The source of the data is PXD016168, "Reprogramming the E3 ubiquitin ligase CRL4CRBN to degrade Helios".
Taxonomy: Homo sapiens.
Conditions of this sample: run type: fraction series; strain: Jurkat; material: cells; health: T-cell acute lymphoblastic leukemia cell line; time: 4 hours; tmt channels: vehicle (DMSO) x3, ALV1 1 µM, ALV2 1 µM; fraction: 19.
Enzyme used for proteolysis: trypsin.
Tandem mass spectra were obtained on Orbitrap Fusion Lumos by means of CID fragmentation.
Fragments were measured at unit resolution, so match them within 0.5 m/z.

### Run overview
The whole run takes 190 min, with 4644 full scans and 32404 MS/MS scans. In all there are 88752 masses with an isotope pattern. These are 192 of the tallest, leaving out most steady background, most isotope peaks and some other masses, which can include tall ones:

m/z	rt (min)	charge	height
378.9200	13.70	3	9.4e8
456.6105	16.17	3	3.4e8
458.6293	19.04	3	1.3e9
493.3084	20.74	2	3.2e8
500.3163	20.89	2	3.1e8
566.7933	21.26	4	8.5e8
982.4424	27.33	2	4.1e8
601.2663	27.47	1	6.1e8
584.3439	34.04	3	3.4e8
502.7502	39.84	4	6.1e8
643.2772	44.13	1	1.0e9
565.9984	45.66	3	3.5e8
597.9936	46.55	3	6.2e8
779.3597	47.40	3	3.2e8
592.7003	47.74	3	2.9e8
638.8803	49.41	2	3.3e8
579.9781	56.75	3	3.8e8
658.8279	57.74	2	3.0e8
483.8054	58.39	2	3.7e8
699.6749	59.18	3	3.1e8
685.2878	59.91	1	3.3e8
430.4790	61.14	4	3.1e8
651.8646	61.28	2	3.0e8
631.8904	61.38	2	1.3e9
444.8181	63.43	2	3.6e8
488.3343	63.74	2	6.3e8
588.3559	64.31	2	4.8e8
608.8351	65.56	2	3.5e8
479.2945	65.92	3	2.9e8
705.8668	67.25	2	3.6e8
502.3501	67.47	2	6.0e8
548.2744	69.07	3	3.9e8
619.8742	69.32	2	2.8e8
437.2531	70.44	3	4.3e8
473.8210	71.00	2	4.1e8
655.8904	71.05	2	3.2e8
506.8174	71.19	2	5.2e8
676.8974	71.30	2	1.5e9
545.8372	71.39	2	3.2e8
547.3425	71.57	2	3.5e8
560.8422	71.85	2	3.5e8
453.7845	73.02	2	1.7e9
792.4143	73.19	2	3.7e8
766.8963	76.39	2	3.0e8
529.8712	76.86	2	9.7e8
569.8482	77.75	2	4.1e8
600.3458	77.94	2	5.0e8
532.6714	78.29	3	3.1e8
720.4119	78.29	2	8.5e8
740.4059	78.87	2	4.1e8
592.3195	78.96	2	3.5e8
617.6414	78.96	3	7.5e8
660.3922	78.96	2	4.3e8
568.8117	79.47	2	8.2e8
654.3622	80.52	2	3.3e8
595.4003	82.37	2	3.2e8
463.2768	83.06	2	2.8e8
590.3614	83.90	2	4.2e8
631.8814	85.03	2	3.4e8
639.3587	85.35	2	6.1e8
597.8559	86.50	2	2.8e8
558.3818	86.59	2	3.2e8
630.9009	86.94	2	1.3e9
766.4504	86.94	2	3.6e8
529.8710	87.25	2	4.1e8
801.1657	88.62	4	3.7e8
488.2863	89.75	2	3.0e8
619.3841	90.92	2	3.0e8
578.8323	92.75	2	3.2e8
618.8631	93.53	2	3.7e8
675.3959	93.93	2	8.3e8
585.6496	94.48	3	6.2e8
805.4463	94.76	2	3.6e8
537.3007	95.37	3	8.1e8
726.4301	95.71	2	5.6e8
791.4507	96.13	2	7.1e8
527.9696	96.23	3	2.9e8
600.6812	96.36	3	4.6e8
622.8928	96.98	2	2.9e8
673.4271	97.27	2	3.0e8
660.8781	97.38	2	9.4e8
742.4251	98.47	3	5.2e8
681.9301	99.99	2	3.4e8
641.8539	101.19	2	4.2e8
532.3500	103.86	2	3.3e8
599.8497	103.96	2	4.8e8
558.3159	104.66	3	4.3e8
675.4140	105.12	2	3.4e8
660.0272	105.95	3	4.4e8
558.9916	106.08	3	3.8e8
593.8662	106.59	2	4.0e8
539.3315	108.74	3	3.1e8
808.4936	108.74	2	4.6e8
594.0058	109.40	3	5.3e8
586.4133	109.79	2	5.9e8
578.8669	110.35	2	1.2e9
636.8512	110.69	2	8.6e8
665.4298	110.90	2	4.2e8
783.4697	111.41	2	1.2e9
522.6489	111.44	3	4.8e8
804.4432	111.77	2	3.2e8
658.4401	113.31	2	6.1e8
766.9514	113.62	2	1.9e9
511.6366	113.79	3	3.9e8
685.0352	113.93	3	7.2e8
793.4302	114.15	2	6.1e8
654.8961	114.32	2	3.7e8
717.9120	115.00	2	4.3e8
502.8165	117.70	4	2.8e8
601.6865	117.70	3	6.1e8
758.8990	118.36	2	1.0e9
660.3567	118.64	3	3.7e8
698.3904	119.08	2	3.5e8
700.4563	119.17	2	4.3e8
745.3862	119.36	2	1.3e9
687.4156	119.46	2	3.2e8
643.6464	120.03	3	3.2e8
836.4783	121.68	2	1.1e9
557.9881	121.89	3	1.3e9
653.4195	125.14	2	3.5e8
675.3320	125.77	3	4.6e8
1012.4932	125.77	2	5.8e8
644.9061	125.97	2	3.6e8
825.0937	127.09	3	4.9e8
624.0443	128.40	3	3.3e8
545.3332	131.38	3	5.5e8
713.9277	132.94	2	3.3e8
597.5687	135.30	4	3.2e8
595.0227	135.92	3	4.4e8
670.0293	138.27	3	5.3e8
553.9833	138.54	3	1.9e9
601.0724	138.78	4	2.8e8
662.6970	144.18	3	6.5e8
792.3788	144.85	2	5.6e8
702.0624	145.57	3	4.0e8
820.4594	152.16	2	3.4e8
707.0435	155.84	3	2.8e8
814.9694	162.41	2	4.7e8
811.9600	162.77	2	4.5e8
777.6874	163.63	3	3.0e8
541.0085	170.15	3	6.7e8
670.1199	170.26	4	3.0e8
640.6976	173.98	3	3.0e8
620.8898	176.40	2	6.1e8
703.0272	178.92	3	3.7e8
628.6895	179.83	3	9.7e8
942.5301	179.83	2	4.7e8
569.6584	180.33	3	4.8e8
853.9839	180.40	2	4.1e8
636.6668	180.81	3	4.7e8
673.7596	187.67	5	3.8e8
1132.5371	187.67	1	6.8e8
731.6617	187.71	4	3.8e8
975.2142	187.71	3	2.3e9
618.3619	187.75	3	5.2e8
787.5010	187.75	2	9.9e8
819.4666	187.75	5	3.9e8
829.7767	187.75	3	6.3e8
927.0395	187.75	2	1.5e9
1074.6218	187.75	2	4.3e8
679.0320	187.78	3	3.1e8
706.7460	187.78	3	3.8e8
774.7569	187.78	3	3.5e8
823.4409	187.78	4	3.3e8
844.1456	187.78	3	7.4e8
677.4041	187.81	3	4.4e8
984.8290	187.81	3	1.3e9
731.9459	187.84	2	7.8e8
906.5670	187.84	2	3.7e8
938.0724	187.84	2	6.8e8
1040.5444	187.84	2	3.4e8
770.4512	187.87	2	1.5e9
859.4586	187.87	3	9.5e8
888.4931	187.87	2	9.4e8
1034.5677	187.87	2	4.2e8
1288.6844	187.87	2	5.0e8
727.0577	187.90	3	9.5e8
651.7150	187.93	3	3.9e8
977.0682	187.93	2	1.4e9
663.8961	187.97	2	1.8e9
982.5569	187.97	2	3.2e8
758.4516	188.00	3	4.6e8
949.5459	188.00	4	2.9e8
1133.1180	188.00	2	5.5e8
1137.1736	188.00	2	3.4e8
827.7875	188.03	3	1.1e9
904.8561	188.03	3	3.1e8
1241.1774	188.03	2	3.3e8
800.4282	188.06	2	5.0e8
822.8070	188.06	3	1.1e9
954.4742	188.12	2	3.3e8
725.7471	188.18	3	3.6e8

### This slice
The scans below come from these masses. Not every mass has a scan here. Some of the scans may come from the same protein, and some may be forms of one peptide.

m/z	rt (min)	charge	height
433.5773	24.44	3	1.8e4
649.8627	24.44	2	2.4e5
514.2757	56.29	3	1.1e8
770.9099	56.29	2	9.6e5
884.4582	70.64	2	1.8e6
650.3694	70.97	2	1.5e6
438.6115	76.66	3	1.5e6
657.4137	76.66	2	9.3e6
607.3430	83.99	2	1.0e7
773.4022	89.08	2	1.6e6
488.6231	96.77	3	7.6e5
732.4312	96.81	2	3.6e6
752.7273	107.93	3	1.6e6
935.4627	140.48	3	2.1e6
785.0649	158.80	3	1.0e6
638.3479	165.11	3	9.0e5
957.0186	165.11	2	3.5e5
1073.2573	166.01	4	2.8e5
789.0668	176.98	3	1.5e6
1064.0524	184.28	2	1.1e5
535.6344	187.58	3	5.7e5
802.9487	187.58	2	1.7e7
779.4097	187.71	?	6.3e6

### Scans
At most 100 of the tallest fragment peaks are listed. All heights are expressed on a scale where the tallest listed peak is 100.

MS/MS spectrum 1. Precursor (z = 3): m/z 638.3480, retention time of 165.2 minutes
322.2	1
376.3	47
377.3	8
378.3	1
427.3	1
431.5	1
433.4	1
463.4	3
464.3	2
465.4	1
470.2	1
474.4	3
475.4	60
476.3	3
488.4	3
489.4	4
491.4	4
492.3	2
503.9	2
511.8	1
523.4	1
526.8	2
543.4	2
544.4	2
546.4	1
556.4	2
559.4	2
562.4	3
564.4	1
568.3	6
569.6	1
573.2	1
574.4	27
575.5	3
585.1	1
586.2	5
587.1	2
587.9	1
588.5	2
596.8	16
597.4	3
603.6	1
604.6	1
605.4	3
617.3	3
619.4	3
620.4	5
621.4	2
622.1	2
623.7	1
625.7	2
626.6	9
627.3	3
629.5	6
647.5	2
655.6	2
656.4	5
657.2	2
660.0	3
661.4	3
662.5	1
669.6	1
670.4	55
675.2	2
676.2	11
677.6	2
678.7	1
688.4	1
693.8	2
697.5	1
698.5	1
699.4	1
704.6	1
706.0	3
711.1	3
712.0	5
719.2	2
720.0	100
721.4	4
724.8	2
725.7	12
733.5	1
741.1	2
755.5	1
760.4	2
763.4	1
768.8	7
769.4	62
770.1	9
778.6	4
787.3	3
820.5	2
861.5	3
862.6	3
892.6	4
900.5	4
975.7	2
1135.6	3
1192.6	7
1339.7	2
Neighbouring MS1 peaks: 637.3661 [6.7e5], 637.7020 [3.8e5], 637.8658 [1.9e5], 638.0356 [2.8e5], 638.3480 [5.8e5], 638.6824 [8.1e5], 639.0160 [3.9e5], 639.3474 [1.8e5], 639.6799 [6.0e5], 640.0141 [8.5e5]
Possible identities:
#1 [+229.1629]-MMLGTEGGEGFVVK[+229.1629], near certain
Interpreted peaks: y1 at 376.3, y2 at 475.4, y3 at 574.4, y4 at 721.4, y5 at 778.6, y10++ at 626.6, b3 at 605.4, b6 at 892.6, b8++ at 503.9, b9 at 1135.6, b9++ at 568.3, b10 at 1192.6, b10++ at 596.8, b11 at 1339.7, b11++ at 670.4, b12++ at 720.0, b13++ at 769.4, y1 M+1 at 377.3, y2 M+1 at 476.3, y3 M+1 at 575.5

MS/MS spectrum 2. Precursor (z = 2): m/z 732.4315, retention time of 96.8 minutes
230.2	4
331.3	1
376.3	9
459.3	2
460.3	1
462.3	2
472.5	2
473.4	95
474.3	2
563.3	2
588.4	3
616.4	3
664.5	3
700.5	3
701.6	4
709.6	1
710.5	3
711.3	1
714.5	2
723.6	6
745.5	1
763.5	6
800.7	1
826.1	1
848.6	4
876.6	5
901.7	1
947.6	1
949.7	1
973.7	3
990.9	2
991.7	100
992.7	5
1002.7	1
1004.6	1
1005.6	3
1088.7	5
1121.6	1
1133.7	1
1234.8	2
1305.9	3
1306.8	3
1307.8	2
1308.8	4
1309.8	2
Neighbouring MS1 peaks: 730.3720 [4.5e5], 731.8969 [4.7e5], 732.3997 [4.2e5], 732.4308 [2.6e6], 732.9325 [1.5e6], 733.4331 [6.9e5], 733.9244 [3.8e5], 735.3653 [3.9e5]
Possible identities:
#1 [+229.1629]-TMTTVLDPK[+229.1629], near certain
Interpreted peaks: y1 at 376.3, y2 at 473.4, y3 at 588.4, y4 at 701.6, b1 at 331.3, b3 at 563.3, b4 at 664.5, b5 at 763.5, b6 at 876.6, b7 at 991.7, b8 at 1088.7, b5-H2O at 745.5, b7-H2O at 973.7, a6 at 848.6, parent-H2O++ at 723.6, y2 M+1 at 474.3, b7 M+1 at 992.7

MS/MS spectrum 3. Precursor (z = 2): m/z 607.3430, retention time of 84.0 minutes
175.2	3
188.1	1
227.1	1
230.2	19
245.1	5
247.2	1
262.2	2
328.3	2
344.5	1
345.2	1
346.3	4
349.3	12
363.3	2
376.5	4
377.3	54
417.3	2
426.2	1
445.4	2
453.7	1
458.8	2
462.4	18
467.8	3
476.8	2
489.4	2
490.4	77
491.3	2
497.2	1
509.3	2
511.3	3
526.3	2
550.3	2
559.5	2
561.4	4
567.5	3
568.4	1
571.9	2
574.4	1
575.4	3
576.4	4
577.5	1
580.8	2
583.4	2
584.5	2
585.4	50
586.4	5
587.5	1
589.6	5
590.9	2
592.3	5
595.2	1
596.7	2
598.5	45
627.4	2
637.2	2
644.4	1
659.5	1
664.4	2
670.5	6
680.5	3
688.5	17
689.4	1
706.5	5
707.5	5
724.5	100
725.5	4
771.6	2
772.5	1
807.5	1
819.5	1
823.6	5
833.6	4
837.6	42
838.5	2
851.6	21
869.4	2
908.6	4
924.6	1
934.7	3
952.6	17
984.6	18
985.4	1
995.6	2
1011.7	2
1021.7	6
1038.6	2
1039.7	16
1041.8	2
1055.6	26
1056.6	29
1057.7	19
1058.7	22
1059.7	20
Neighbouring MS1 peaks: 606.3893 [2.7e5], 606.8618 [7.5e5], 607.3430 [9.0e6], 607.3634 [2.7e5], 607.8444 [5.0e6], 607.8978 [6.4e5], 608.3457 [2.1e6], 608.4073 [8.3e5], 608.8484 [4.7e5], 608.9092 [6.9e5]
Possible identities:
#1 [+229.1629]-FIPTYTSR, near certain
Interpreted peaks: y1 at 175.2, y2 at 262.2, y4 at 526.3, y5 at 627.4, y6 at 724.5, y7 at 837.6, b1 at 377.3, b2 at 490.4, b4 at 688.5, b5 at 851.6, b6 at 952.6, b7 at 1039.7, y2-NH3 at 245.1, y3-NH3 at 346.3, y4-NH3 at 509.3, y6-H2O at 706.5, b4-H2O at 670.5, b5-H2O at 833.6, b6-H2O at 934.7, b7-H2O at 1021.7, a1 at 349.3, a2 at 462.4, a3 at 559.5, a5 at 823.6, a7 at 1011.7, parent-H2O++ at 598.5, b2 M+1 at 491.3, b4 M+1 at 689.4, y6 M+1 at 725.5, y7 M+1 at 838.5

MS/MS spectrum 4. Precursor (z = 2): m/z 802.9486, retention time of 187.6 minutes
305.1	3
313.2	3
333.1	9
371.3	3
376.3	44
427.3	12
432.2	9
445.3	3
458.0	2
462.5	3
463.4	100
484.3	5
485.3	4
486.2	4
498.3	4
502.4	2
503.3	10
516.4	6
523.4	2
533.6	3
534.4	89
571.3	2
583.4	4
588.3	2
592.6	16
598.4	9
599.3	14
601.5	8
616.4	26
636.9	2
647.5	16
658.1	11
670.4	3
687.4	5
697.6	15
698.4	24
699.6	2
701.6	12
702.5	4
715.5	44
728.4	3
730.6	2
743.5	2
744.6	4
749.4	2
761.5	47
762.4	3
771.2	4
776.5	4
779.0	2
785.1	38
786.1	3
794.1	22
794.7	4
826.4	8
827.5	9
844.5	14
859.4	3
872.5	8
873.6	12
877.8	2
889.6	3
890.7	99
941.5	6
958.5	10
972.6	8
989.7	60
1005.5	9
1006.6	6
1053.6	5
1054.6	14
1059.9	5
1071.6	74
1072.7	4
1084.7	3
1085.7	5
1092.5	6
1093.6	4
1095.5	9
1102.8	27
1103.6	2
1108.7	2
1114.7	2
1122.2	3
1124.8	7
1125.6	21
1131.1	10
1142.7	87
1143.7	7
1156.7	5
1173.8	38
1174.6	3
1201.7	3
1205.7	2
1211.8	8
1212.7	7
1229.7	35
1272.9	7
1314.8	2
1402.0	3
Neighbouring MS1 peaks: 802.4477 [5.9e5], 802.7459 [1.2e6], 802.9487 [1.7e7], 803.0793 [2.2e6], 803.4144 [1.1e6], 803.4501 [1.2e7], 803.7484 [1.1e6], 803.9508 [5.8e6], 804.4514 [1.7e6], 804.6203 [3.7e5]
Possible identities:
#1 NSMVALVENLASK[+229.1629], near certain
Interpreted peaks: y1 at 376.3, y2 at 463.4, y3 at 534.4, y4 at 647.5, y5 at 761.5, y6 at 890.7, y7 at 989.7, y8 at 1102.8, y9 at 1173.8, y10 at 1272.9, b3 at 333.1, b4 at 432.2, b5 at 503.3, b6 at 616.4, b7 at 715.5, b8 at 844.5, b9 at 958.5, b10 at 1071.6, b11 at 1142.7, b12 at 1229.7, y3-H2O at 516.4, y5-H2O at 743.5, y5-NH3 at 744.6, y6-H2O at 872.5, y6-NH3 at 873.6, y7-NH3 at 972.6, y8-H2O at 1084.7, y8-NH3 at 1085.7, y9-NH3 at 1156.7, b6-H2O at 598.4, b6-NH3 at 599.3, b7-NH3 at 698.4, b8-H2O at 826.4, b8-NH3 at 827.5, b9-NH3 at 941.5, b10-H2O at 1053.6, b10-NH3 at 1054.6, b11-NH3 at 1125.6, b12-H2O at 1211.8, a7 at 687.4, a12 at 1201.7, parent-H2O++ at 794.1, b7-NH3 M+1 at 699.6, y5 M+1 at 762.4, b10 M+1 at 1072.7, y8 M+1 at 1103.6, b11 M+1 at 1143.7

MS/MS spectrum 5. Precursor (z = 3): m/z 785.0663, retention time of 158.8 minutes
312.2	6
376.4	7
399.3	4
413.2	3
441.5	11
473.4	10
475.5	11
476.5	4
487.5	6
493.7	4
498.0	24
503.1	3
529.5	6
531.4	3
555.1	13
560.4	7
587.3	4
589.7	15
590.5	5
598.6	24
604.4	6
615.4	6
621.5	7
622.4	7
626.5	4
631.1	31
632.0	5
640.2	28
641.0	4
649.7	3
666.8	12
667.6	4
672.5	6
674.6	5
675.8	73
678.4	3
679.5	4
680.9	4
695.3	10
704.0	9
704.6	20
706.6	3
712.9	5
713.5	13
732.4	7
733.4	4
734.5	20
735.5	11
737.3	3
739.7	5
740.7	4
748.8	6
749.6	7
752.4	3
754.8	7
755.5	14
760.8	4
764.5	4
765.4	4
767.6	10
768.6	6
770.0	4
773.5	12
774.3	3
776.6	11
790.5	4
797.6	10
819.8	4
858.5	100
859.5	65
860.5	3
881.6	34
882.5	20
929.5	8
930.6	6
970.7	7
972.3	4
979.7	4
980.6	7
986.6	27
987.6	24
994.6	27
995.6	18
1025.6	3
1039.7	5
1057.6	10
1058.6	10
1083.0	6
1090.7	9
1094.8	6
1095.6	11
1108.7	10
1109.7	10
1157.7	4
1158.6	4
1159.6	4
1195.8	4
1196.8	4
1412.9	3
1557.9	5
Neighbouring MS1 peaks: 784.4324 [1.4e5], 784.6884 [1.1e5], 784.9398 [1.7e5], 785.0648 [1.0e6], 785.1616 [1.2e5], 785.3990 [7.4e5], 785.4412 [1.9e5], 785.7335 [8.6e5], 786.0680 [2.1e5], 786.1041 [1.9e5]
Possible identities:
#1 [+229.1629]-YVELFLNSTAGAS[-18.0106]GGAYEHR, very likely
Interpreted peaks: y2 at 312.2, y4 at 604.4, y6 at 732.4, y8 at 858.5, y9 at 929.5, y10 at 986.6, y11 at 1057.6, y11++ at 529.5, b3 at 621.5, b4 at 734.5, b5 at 881.6, b6 at 994.6, b6++ at 498.0, b7 at 1108.7, b7++ at 555.1, b8 at 1195.8, b8++ at 598.6, y4-NH3 at 587.3, b10-H2O++ at 675.8, b11-H2O++ at 704.0, y3 or b5++ at 441.5, b4 M+1 at 735.5, y8 M+1 at 859.5, b5 M+1 at 882.5, y9 M+1 at 930.6, b6 M+1 at 995.6, b8 M+1 at 1196.8

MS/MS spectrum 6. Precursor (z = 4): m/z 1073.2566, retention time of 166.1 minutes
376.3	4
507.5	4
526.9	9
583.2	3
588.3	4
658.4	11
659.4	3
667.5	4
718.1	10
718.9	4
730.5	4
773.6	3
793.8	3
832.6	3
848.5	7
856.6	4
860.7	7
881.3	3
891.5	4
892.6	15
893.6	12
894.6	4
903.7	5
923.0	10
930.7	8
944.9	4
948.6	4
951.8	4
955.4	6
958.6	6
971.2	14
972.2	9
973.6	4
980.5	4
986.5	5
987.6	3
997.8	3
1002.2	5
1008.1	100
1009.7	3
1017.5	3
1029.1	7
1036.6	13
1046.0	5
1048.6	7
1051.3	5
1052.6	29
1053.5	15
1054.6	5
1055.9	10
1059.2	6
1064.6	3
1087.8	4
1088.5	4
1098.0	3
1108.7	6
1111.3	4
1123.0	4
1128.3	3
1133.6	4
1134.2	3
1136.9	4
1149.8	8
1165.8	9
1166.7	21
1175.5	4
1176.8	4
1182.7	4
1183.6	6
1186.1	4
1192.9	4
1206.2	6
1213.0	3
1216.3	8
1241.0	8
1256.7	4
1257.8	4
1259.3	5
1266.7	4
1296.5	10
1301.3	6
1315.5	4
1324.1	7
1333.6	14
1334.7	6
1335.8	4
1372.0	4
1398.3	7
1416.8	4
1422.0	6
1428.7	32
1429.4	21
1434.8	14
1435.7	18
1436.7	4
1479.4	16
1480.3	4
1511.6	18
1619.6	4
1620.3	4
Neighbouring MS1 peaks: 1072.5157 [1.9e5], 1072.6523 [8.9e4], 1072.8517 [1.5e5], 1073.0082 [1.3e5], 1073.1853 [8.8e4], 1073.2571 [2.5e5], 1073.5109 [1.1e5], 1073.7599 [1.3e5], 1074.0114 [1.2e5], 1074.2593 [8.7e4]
Possible identities:
#1 [+229.1629]-VGSQGSDLDSSATPIN[+0.9840]TVDVNNESSSEGFIC[+57.0215]PQC[+57.0215]MK[+229.1629], long shot
#2 [+229.1629]-VGSQGSDLDSSATPINTVDVNN[+0.9840]ESSSEGFIC[+57.0215]PQC[+57.0215]MK[+229.1629], long shot
#3 [+229.1629]-VGSQGSDLDSSATPINTVDVN[+0.9840]NESSSEGFIC[+57.0215]PQC[+57.0215]MK[+229.1629], long shot
#4 [+229.1629]-VGSQGSDLDSSATPINTVDVNNESSSEGFIC[+57.0215]PQC[+57.0215]MK[+229.1629] at M+1, long shot
Interpreted peaks (best match): y1 at 376.3, y2 at 507.5, y3 at 667.5, y5 at 892.6, y6 at 1052.6, y6++ at 526.9, y7 at 1165.8, y23++ at 1428.7, y24++ at 1479.4, b5 at 658.4, b8 at 973.6, b9 at 1088.5, b10 at 1175.5, b12 at 1333.6, b13 at 1434.8, b13++ at 718.1, b13-H2O at 1416.8, b5 M+1 at 659.4, y6 M+1 at 1053.5, b12 M+1 at 1334.7

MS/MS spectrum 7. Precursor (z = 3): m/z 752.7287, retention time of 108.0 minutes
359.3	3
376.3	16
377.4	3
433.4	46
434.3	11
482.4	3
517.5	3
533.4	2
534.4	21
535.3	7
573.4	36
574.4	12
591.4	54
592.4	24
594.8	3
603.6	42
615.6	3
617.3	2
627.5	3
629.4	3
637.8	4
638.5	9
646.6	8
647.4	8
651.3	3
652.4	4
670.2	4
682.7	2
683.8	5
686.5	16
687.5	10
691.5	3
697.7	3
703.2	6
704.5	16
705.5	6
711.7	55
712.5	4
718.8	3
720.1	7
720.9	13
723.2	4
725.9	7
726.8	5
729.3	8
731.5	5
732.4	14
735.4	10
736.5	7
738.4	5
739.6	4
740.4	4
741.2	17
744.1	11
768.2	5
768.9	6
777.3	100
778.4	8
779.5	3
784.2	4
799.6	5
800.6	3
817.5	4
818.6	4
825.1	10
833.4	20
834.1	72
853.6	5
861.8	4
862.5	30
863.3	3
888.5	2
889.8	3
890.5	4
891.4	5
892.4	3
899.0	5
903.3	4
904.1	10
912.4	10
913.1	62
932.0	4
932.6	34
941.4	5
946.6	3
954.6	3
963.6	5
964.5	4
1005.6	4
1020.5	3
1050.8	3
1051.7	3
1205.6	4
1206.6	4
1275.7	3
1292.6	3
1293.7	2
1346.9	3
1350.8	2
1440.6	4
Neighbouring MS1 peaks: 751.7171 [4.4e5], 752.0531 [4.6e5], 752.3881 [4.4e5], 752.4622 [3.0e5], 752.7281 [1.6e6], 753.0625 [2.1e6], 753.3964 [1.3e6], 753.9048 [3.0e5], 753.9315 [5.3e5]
Possible identities:
#1 [+229.1629]-ESAM[+15.9949]NNAGNASFILGTGK[+229.1629], near certain
Interpreted peaks: y1 at 376.3, y2 at 433.4, y3 at 534.4, y4 at 591.4, y5 at 704.5, y6 at 817.5, b7 at 963.6, b8 at 1020.5, b10 at 1205.6, b10++ at 603.6, b11 at 1292.6, b13++ at 777.3, b14++ at 833.4, b16++ at 912.4, y4-H2O at 573.4, y5-H2O at 686.5, y6-H2O at 799.6, b12-H2O++ at 711.7, y1 M+1 at 377.4, y2 M+1 at 434.3, y3 M+1 at 535.3, y4 M+1 at 592.4, y5 M+1 at 705.5

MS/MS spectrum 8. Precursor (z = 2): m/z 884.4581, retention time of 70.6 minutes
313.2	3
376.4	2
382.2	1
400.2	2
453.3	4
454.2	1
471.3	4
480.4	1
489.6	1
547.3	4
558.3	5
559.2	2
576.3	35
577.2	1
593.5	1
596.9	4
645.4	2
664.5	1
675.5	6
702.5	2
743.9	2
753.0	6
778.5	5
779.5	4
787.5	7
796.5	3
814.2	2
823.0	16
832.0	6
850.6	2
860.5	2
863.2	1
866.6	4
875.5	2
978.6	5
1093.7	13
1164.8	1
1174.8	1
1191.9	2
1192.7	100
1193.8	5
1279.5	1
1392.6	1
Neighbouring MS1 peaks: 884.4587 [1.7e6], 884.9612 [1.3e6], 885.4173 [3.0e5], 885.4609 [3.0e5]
Possible identities:
#1 [+229.1629]-LHLADAQDVPNTSAS, near certain
Interpreted peaks: y6 at 576.3, y7 at 675.5, b3 at 593.5, b4 at 664.5, b5 at 779.5, b6 at 850.6, b7 at 978.6, b8 at 1093.7, b8++ at 547.3, b9 at 1192.7, b9++ at 596.9, b11++ at 702.5, b12++ at 753.0, b13++ at 796.5, b14++ at 832.0, y6-H2O at 558.3, b14-H2O++ at 823.0, y6 M+1 at 577.2, b9 M+1 at 1193.8

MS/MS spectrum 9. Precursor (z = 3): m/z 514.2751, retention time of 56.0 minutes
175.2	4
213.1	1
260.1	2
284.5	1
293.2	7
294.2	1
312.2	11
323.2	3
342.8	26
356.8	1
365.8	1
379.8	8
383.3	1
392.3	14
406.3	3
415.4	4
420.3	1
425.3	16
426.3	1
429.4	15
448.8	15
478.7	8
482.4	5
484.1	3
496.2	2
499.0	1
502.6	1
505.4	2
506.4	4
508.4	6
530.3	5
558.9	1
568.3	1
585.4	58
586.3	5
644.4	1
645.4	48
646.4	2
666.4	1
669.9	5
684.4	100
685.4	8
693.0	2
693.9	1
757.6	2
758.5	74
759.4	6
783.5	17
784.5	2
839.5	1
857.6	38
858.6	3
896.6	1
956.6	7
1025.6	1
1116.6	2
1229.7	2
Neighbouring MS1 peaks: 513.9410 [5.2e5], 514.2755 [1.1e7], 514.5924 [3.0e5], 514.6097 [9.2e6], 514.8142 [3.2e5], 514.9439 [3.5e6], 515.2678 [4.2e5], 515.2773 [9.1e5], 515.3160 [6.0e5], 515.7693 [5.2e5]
Possible identities:
#1 [+229.1629]-GQDDLVVC[+57.0215]LHR, near certain
Interpreted peaks: y1 at 175.2, y2 at 312.2, y3 at 425.3, y4 at 585.4, y4++ at 293.2, y5 at 684.4, y5++ at 342.8, y6 at 783.5, y6++ at 392.3, y7 at 896.6, y7++ at 448.8, y8++ at 506.4, b2 at 415.4, b3 at 530.3, b4 at 645.4, b4++ at 323.2, b5 at 758.5, b5++ at 379.8, b6 at 857.6, b6++ at 429.4, b7 at 956.6, b7++ at 478.7, b8 at 1116.6, b9 at 1229.7, parent-H2O+++ at 508.4, y3 M+1 at 426.3, y4 M+1 at 586.3, b4 M+1 at 646.4, y5 M+1 at 685.4, b5 M+1 at 759.4, y6 M+1 at 784.5, b6 M+1 at 858.6

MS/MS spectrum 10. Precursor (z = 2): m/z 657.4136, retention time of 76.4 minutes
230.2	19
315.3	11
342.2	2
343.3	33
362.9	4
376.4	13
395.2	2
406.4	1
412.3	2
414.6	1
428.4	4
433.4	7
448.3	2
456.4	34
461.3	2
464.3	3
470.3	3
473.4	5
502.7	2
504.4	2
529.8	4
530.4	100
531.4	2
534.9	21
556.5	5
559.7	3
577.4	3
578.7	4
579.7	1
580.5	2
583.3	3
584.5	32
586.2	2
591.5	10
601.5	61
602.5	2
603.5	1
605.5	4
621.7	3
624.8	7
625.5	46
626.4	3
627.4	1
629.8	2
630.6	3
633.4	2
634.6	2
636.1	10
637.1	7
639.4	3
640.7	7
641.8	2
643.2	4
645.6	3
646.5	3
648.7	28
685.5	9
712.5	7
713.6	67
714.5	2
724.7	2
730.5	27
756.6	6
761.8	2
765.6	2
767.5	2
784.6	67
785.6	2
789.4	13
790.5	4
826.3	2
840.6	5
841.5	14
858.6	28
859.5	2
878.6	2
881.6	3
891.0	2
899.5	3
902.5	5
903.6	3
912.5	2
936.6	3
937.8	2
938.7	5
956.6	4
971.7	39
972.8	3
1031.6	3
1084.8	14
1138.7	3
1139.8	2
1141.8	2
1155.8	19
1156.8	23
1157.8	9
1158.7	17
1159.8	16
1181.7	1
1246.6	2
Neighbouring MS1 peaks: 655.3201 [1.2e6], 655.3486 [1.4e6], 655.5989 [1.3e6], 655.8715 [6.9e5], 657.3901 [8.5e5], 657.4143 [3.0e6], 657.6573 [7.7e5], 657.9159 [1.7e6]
Possible identities:
#1 [+229.1629]-LLQEAPGK[+229.1629], near certain
Interpreted peaks: y1 at 376.4, y2 at 433.4, y3 at 530.4, y4 at 601.5, y5 at 730.5, y6 at 858.6, y7 at 971.7, b1 at 343.3, b2 at 456.4, b3 at 584.5, b4 at 713.6, b5 at 784.6, b6 at 881.6, b7 at 938.7, y5-H2O at 712.5, y6-H2O at 840.6, y6-NH3 at 841.5, b5-NH3 at 767.5, a1 at 315.3, a2 at 428.4, a3 at 556.5, a4 at 685.5, a5 at 756.6, parent-H2O++ at 648.7, y3 M+1 at 531.4, y4 M+1 at 602.5, b4 M+1 at 714.5, b5 M+1 at 785.6, y6 M+1 at 859.5, y7 M+1 at 972.8

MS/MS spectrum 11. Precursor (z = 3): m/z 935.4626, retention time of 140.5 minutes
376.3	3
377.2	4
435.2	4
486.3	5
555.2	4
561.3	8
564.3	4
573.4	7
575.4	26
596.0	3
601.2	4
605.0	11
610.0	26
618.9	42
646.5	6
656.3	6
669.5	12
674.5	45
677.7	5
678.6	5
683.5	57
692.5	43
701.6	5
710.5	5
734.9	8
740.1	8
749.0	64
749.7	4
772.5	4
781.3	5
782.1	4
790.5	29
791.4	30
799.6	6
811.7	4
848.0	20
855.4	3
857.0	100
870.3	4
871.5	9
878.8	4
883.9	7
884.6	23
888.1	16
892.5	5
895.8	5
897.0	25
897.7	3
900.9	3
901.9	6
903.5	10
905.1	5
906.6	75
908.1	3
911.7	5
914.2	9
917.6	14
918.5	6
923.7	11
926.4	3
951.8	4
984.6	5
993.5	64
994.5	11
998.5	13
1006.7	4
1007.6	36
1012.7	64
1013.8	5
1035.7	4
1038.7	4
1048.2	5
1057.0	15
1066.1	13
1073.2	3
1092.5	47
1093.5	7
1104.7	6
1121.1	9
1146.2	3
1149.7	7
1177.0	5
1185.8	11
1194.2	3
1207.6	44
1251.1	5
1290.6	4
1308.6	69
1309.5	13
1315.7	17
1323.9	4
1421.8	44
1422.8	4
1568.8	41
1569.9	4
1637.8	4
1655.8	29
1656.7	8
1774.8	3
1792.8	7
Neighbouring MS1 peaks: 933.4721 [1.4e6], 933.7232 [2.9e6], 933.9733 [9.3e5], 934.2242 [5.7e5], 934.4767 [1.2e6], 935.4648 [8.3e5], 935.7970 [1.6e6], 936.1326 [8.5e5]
Possible identities:
#1 [+229.1629]-GAQSTPIQHSFLTDVSDVQEMER, near certain
Interpreted peaks: y4 at 564.3, y6 at 791.4, y8 at 993.5, y9 at 1092.5, y10 at 1207.6, y11 at 1308.6, y12 at 1421.8, y13 at 1568.8, y14 at 1655.8, y15 at 1792.8, y15++ at 897.0, y18++ at 1066.1, b3 at 486.3, b4 at 573.4, b5 at 674.5, b7 at 884.6, b8 at 1012.7, b9 at 1149.7, b9++ at 575.4, b10++ at 618.9, b12++ at 749.0, b13++ at 799.6, b14++ at 857.0, b15++ at 906.6, b17++ at 1007.6, b19++ at 1121.1, b20++ at 1185.8, b22++ at 1315.7, y11-H2O at 1290.6, y14-H2O at 1637.8, y15-H2O++ at 888.1, b10-H2O++ at 610.0, b11-H2O++ at 683.5, b13-H2O++ at 790.5, b14-H2O++ at 848.0, b17-H2O++ at 998.5, y5 or b11++ at 692.5, b18++ or y18-H2O++ at 1057.0, y8 M+1 at 994.5, b8 M+1 at 1013.8, y9 M+1 at 1093.5, y11 M+1 at 1309.5, y12 M+1 at 1422.8, y13 M+1 at 1569.9, y14 M+1 at 1656.7

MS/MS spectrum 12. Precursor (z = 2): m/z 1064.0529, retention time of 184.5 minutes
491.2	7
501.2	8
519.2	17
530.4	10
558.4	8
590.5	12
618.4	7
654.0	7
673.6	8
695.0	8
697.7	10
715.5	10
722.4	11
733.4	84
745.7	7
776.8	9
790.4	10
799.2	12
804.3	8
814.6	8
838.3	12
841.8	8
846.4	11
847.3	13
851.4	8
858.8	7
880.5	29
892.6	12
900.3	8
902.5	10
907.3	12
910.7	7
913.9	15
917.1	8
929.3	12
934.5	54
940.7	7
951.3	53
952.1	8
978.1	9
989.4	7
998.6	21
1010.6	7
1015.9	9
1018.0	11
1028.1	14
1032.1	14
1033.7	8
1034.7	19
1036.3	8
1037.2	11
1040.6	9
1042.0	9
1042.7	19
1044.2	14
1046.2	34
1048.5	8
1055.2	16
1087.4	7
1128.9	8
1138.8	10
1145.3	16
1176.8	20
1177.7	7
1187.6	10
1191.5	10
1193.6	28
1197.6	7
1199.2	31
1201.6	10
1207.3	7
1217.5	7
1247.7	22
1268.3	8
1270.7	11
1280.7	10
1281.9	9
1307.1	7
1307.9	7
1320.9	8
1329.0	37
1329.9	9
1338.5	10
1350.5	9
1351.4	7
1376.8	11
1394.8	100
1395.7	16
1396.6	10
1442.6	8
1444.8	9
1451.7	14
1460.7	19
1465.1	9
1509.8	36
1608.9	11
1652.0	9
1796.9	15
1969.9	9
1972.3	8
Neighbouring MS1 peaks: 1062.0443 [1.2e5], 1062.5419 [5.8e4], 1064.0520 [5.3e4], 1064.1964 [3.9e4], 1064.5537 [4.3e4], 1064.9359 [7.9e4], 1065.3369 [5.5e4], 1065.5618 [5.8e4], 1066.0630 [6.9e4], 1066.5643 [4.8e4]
Possible identities:
#1 [+229.1629]-TGMVDFALESGGGSILSTR, near certain
Interpreted peaks: y8 at 790.4, y10 at 934.5, y12 at 1176.8, y13 at 1247.7, y14 at 1394.8, y15 at 1509.8, y16 at 1608.9, y18 at 1796.9, b3 at 519.2, b4 at 618.4, b6 at 880.5, b9 at 1193.6, b10 at 1280.7, b13 at 1451.7, a3 at 491.2, a4 at 590.5, y7-H2O or b5-H2O at 715.5, y7 or b5 at 733.4, y14-H2O or b12-H2O at 1376.8, parent-H2O++ at 1055.2, y12 M+1 at 1177.7, b10 M+1 at 1281.9, y14 M+1 at 1395.7

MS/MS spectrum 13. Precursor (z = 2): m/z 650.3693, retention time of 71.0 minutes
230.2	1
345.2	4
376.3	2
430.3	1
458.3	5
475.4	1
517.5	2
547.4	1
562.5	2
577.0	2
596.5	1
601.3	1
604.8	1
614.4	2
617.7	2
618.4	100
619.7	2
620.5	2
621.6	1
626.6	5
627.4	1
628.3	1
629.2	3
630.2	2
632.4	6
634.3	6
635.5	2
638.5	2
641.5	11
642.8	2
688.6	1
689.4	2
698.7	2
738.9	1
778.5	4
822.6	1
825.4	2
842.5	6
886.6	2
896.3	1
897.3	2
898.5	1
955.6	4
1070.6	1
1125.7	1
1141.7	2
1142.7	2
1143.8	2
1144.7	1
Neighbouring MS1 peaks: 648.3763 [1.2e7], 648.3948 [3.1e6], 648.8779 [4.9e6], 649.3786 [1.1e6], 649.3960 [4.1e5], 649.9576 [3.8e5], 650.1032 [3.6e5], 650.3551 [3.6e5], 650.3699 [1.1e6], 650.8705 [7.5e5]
Possible identities:
#1 [+229.1629]-DIPAM[+15.9949]LPAAR, very likely
Interpreted peaks: y8 at 842.5, b1 at 345.2, b2 at 458.3, b4 at 626.6, parent-H2O++ at 641.5, b4 M+1 at 627.4

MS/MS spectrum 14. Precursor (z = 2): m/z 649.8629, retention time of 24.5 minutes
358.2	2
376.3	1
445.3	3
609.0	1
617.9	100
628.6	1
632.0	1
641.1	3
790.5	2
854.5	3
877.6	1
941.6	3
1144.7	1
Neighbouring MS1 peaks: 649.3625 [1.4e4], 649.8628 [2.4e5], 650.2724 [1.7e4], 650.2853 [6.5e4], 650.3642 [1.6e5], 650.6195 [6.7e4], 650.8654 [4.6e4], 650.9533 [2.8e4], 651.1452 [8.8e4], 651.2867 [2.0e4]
Possible identities:
#1 [+229.1629]-QSPAYM[+15.9949]K[+229.1629], very likely
Interpreted peaks: y1 at 376.3, y5 at 854.5, y6 at 941.6, b1 at 358.2, b2 at 445.3, parent-H2O++ at 641.1

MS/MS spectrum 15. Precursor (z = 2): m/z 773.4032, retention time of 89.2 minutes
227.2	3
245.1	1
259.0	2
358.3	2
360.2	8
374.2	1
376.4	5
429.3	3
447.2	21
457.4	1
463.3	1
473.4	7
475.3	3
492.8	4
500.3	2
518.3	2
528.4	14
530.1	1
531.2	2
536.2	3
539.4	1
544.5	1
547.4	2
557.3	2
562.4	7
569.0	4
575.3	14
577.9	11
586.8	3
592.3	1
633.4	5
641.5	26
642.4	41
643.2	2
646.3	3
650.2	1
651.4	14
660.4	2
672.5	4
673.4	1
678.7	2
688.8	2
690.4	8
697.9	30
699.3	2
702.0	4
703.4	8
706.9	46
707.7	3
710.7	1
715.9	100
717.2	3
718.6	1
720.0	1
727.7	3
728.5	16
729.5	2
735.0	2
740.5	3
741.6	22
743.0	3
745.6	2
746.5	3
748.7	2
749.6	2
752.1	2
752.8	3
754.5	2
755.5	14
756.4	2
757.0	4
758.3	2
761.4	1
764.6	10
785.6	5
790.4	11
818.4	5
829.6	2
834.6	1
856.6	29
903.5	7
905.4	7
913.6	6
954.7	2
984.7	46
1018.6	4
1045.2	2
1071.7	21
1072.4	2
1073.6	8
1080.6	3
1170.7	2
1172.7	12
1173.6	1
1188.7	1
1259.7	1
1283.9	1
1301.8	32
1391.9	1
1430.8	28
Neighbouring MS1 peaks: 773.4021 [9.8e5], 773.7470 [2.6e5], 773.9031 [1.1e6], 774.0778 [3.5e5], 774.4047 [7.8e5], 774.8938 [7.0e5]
Possible identities:
#1 [+229.1629]-QGLLSGAGASTEEP, near certain
Interpreted peaks: y2 at 245.1, y3 at 374.2, y4 at 475.3, y5 at 562.4, y6 at 633.4, y7 at 690.4, y9 at 818.4, y10 at 905.4, y11 at 1018.6, b1 at 358.3, b3 at 528.4, b4 at 641.5, b5 at 728.5, b6 at 785.6, b7 at 856.6, b8 at 913.6, b9 at 984.7, b10 at 1071.7, b11 at 1172.7, b12 at 1301.8, b13 at 1430.8, y2-H2O at 227.2, y13-H2O at 1170.7, parent-H2O++ at 764.6, b5 M+1 at 729.5, b11 M+1 at 1173.6

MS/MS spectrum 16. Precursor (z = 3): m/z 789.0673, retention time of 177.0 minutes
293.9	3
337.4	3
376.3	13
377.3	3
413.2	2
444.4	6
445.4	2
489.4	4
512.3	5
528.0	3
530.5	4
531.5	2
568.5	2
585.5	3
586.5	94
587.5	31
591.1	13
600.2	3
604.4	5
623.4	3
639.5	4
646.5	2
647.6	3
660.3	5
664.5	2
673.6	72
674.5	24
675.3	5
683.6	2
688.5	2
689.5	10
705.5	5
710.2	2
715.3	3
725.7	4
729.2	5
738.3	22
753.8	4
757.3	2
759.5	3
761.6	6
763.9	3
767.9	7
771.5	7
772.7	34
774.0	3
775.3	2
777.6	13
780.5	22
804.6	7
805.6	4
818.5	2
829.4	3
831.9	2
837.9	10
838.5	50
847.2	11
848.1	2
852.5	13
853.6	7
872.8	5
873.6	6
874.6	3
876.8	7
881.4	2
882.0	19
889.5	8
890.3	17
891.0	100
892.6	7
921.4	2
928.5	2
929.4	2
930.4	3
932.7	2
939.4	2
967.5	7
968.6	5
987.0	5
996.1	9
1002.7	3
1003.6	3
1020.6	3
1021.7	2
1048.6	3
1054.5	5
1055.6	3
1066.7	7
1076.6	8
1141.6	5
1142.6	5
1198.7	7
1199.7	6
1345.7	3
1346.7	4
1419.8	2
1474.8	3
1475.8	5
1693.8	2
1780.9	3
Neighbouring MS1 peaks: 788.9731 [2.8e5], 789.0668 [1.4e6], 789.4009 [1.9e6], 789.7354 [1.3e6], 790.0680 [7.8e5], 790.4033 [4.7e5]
Possible identities:
#1 [+229.1629]-TIC[+57.0215]TFDSSGFESMSPIK[+229.1629], near certain
Interpreted peaks: y1 at 376.3, y2 at 489.4, y3 at 586.5, y4 at 673.6, y4++ at 337.4, y5 at 804.6, y7 at 1020.6, b2 at 444.4, b3 at 604.4, b4 at 705.5, b5 at 852.5, b6 at 967.5, b7 at 1054.5, b8 at 1141.6, b9 at 1198.7, b10 at 1345.7, b11 at 1474.8, b11++ at 738.3, b13++ at 847.2, b14++ at 890.3, y3-H2O at 568.5, y6-H2O at 873.6, y7-H2O at 1002.7, b9-H2O++ at 591.1, b12-H2O++ at 772.7, b13-H2O++ at 837.9, y1 M+1 at 377.3, b2 M+1 at 445.4, y3 M+1 at 587.5, y4 M+1 at 674.5, y5 M+1 at 805.6, b5 M+1 at 853.6, b6 M+1 at 968.6, b7 M+1 at 1055.6, b9 M+1 at 1199.7

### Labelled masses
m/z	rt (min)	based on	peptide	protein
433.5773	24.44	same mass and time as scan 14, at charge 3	[+229.1629]-QSPAYM[+15.9949]K[+229.1629]	IKZF2
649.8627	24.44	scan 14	[+229.1629]-QSPAYM[+15.9949]K[+229.1629]	IKZF2
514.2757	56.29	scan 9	[+229.1629]-GQDDLVVC[+57.0215]LHR	MYO1G
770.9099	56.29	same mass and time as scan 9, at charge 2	[+229.1629]-GQDDLVVC[+57.0215]LHR	MYO1G
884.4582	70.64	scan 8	[+229.1629]-LHLADAQDVPNTSAS	CCDC28A
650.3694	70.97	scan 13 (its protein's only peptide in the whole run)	[+229.1629]-DIPAM[+15.9949]LPAAR	YIPF3 (rests on one peptide)
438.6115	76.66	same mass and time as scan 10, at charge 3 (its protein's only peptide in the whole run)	[+229.1629]-LLQEAPGK[+229.1629]	POLRMT (rests on one peptide)
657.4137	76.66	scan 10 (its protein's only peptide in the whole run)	[+229.1629]-LLQEAPGK[+229.1629]	POLRMT (rests on one peptide)
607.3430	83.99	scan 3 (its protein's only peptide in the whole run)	[+229.1629]-FIPTYTSR	PAN2 (rests on one peptide)
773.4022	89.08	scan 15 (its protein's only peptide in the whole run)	[+229.1629]-QGLLSGAGASTEEP	SPNS3 (rests on one peptide)
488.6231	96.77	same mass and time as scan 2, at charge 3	[+229.1629]-TMTTVLDPK[+229.1629]	FHOD1
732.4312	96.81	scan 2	[+229.1629]-TMTTVLDPK[+229.1629]	FHOD1
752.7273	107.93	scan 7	[+229.1629]-ESAM[+15.9949]NNAGNASFILGTGK[+229.1629]	CDCA2
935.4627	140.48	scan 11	[+229.1629]-GAQSTPIQHSFLTDVSDVQEMER	CCDC28A
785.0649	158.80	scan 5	[+229.1629]-YVELFLNSTAGAS[-18.0106]GGAYEHR	HNRNPH1
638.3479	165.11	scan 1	[+229.1629]-MMLGTEGGEGFVVK[+229.1629]	HNRNPH1
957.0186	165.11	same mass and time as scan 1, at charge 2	[+229.1629]-MMLGTEGGEGFVVK[+229.1629]	HNRNPH1
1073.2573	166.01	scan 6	[+229.1629]-VGSQGSDLDSSATPIN[+0.9840]TVDVNNESSSEGFIC[+57.0215]PQC[+57.0215]MK[+229.1629] (modification uncertain)	EEA1
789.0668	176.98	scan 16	[+229.1629]-TIC[+57.0215]TFDSSGFESMSPIK[+229.1629]	CDCA2
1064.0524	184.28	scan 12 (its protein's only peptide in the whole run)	[+229.1629]-TGMVDFALESGGGSILSTR	SUN1 (rests on one peptide)
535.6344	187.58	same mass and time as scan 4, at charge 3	NSMVALVENLASK[+229.1629]	MYO1G
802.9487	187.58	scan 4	NSMVALVENLASK[+229.1629]	MYO1G
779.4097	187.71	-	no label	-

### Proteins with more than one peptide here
- Scans 1 and 5: 2 peptides of Heterogeneous nuclear ribonucleoprotein H (HNRNPH1, P31943). These scans cover residues 1-14 and 356-375 of its 449 residues.
- Scans 4 and 9: 2 peptides of Unconventional myosin-Ig (MYO1G, B0I1T2). These scans cover residues 582-594 and 935-945 of its 1018 residues.
- Scans 7 and 16: 2 peptides of Cell division cycle-associated protein 2 (CDCA2, Q69YH5). These scans cover residues 14-31 and 923-939 of its 1023 residues.
- Scans 8 and 11: 2 peptides of Coiled-coil domain-containing protein 28A (CCDC28A, Q8IWP9). These scans cover residues 158-180 and 260-274 of its 274 residues.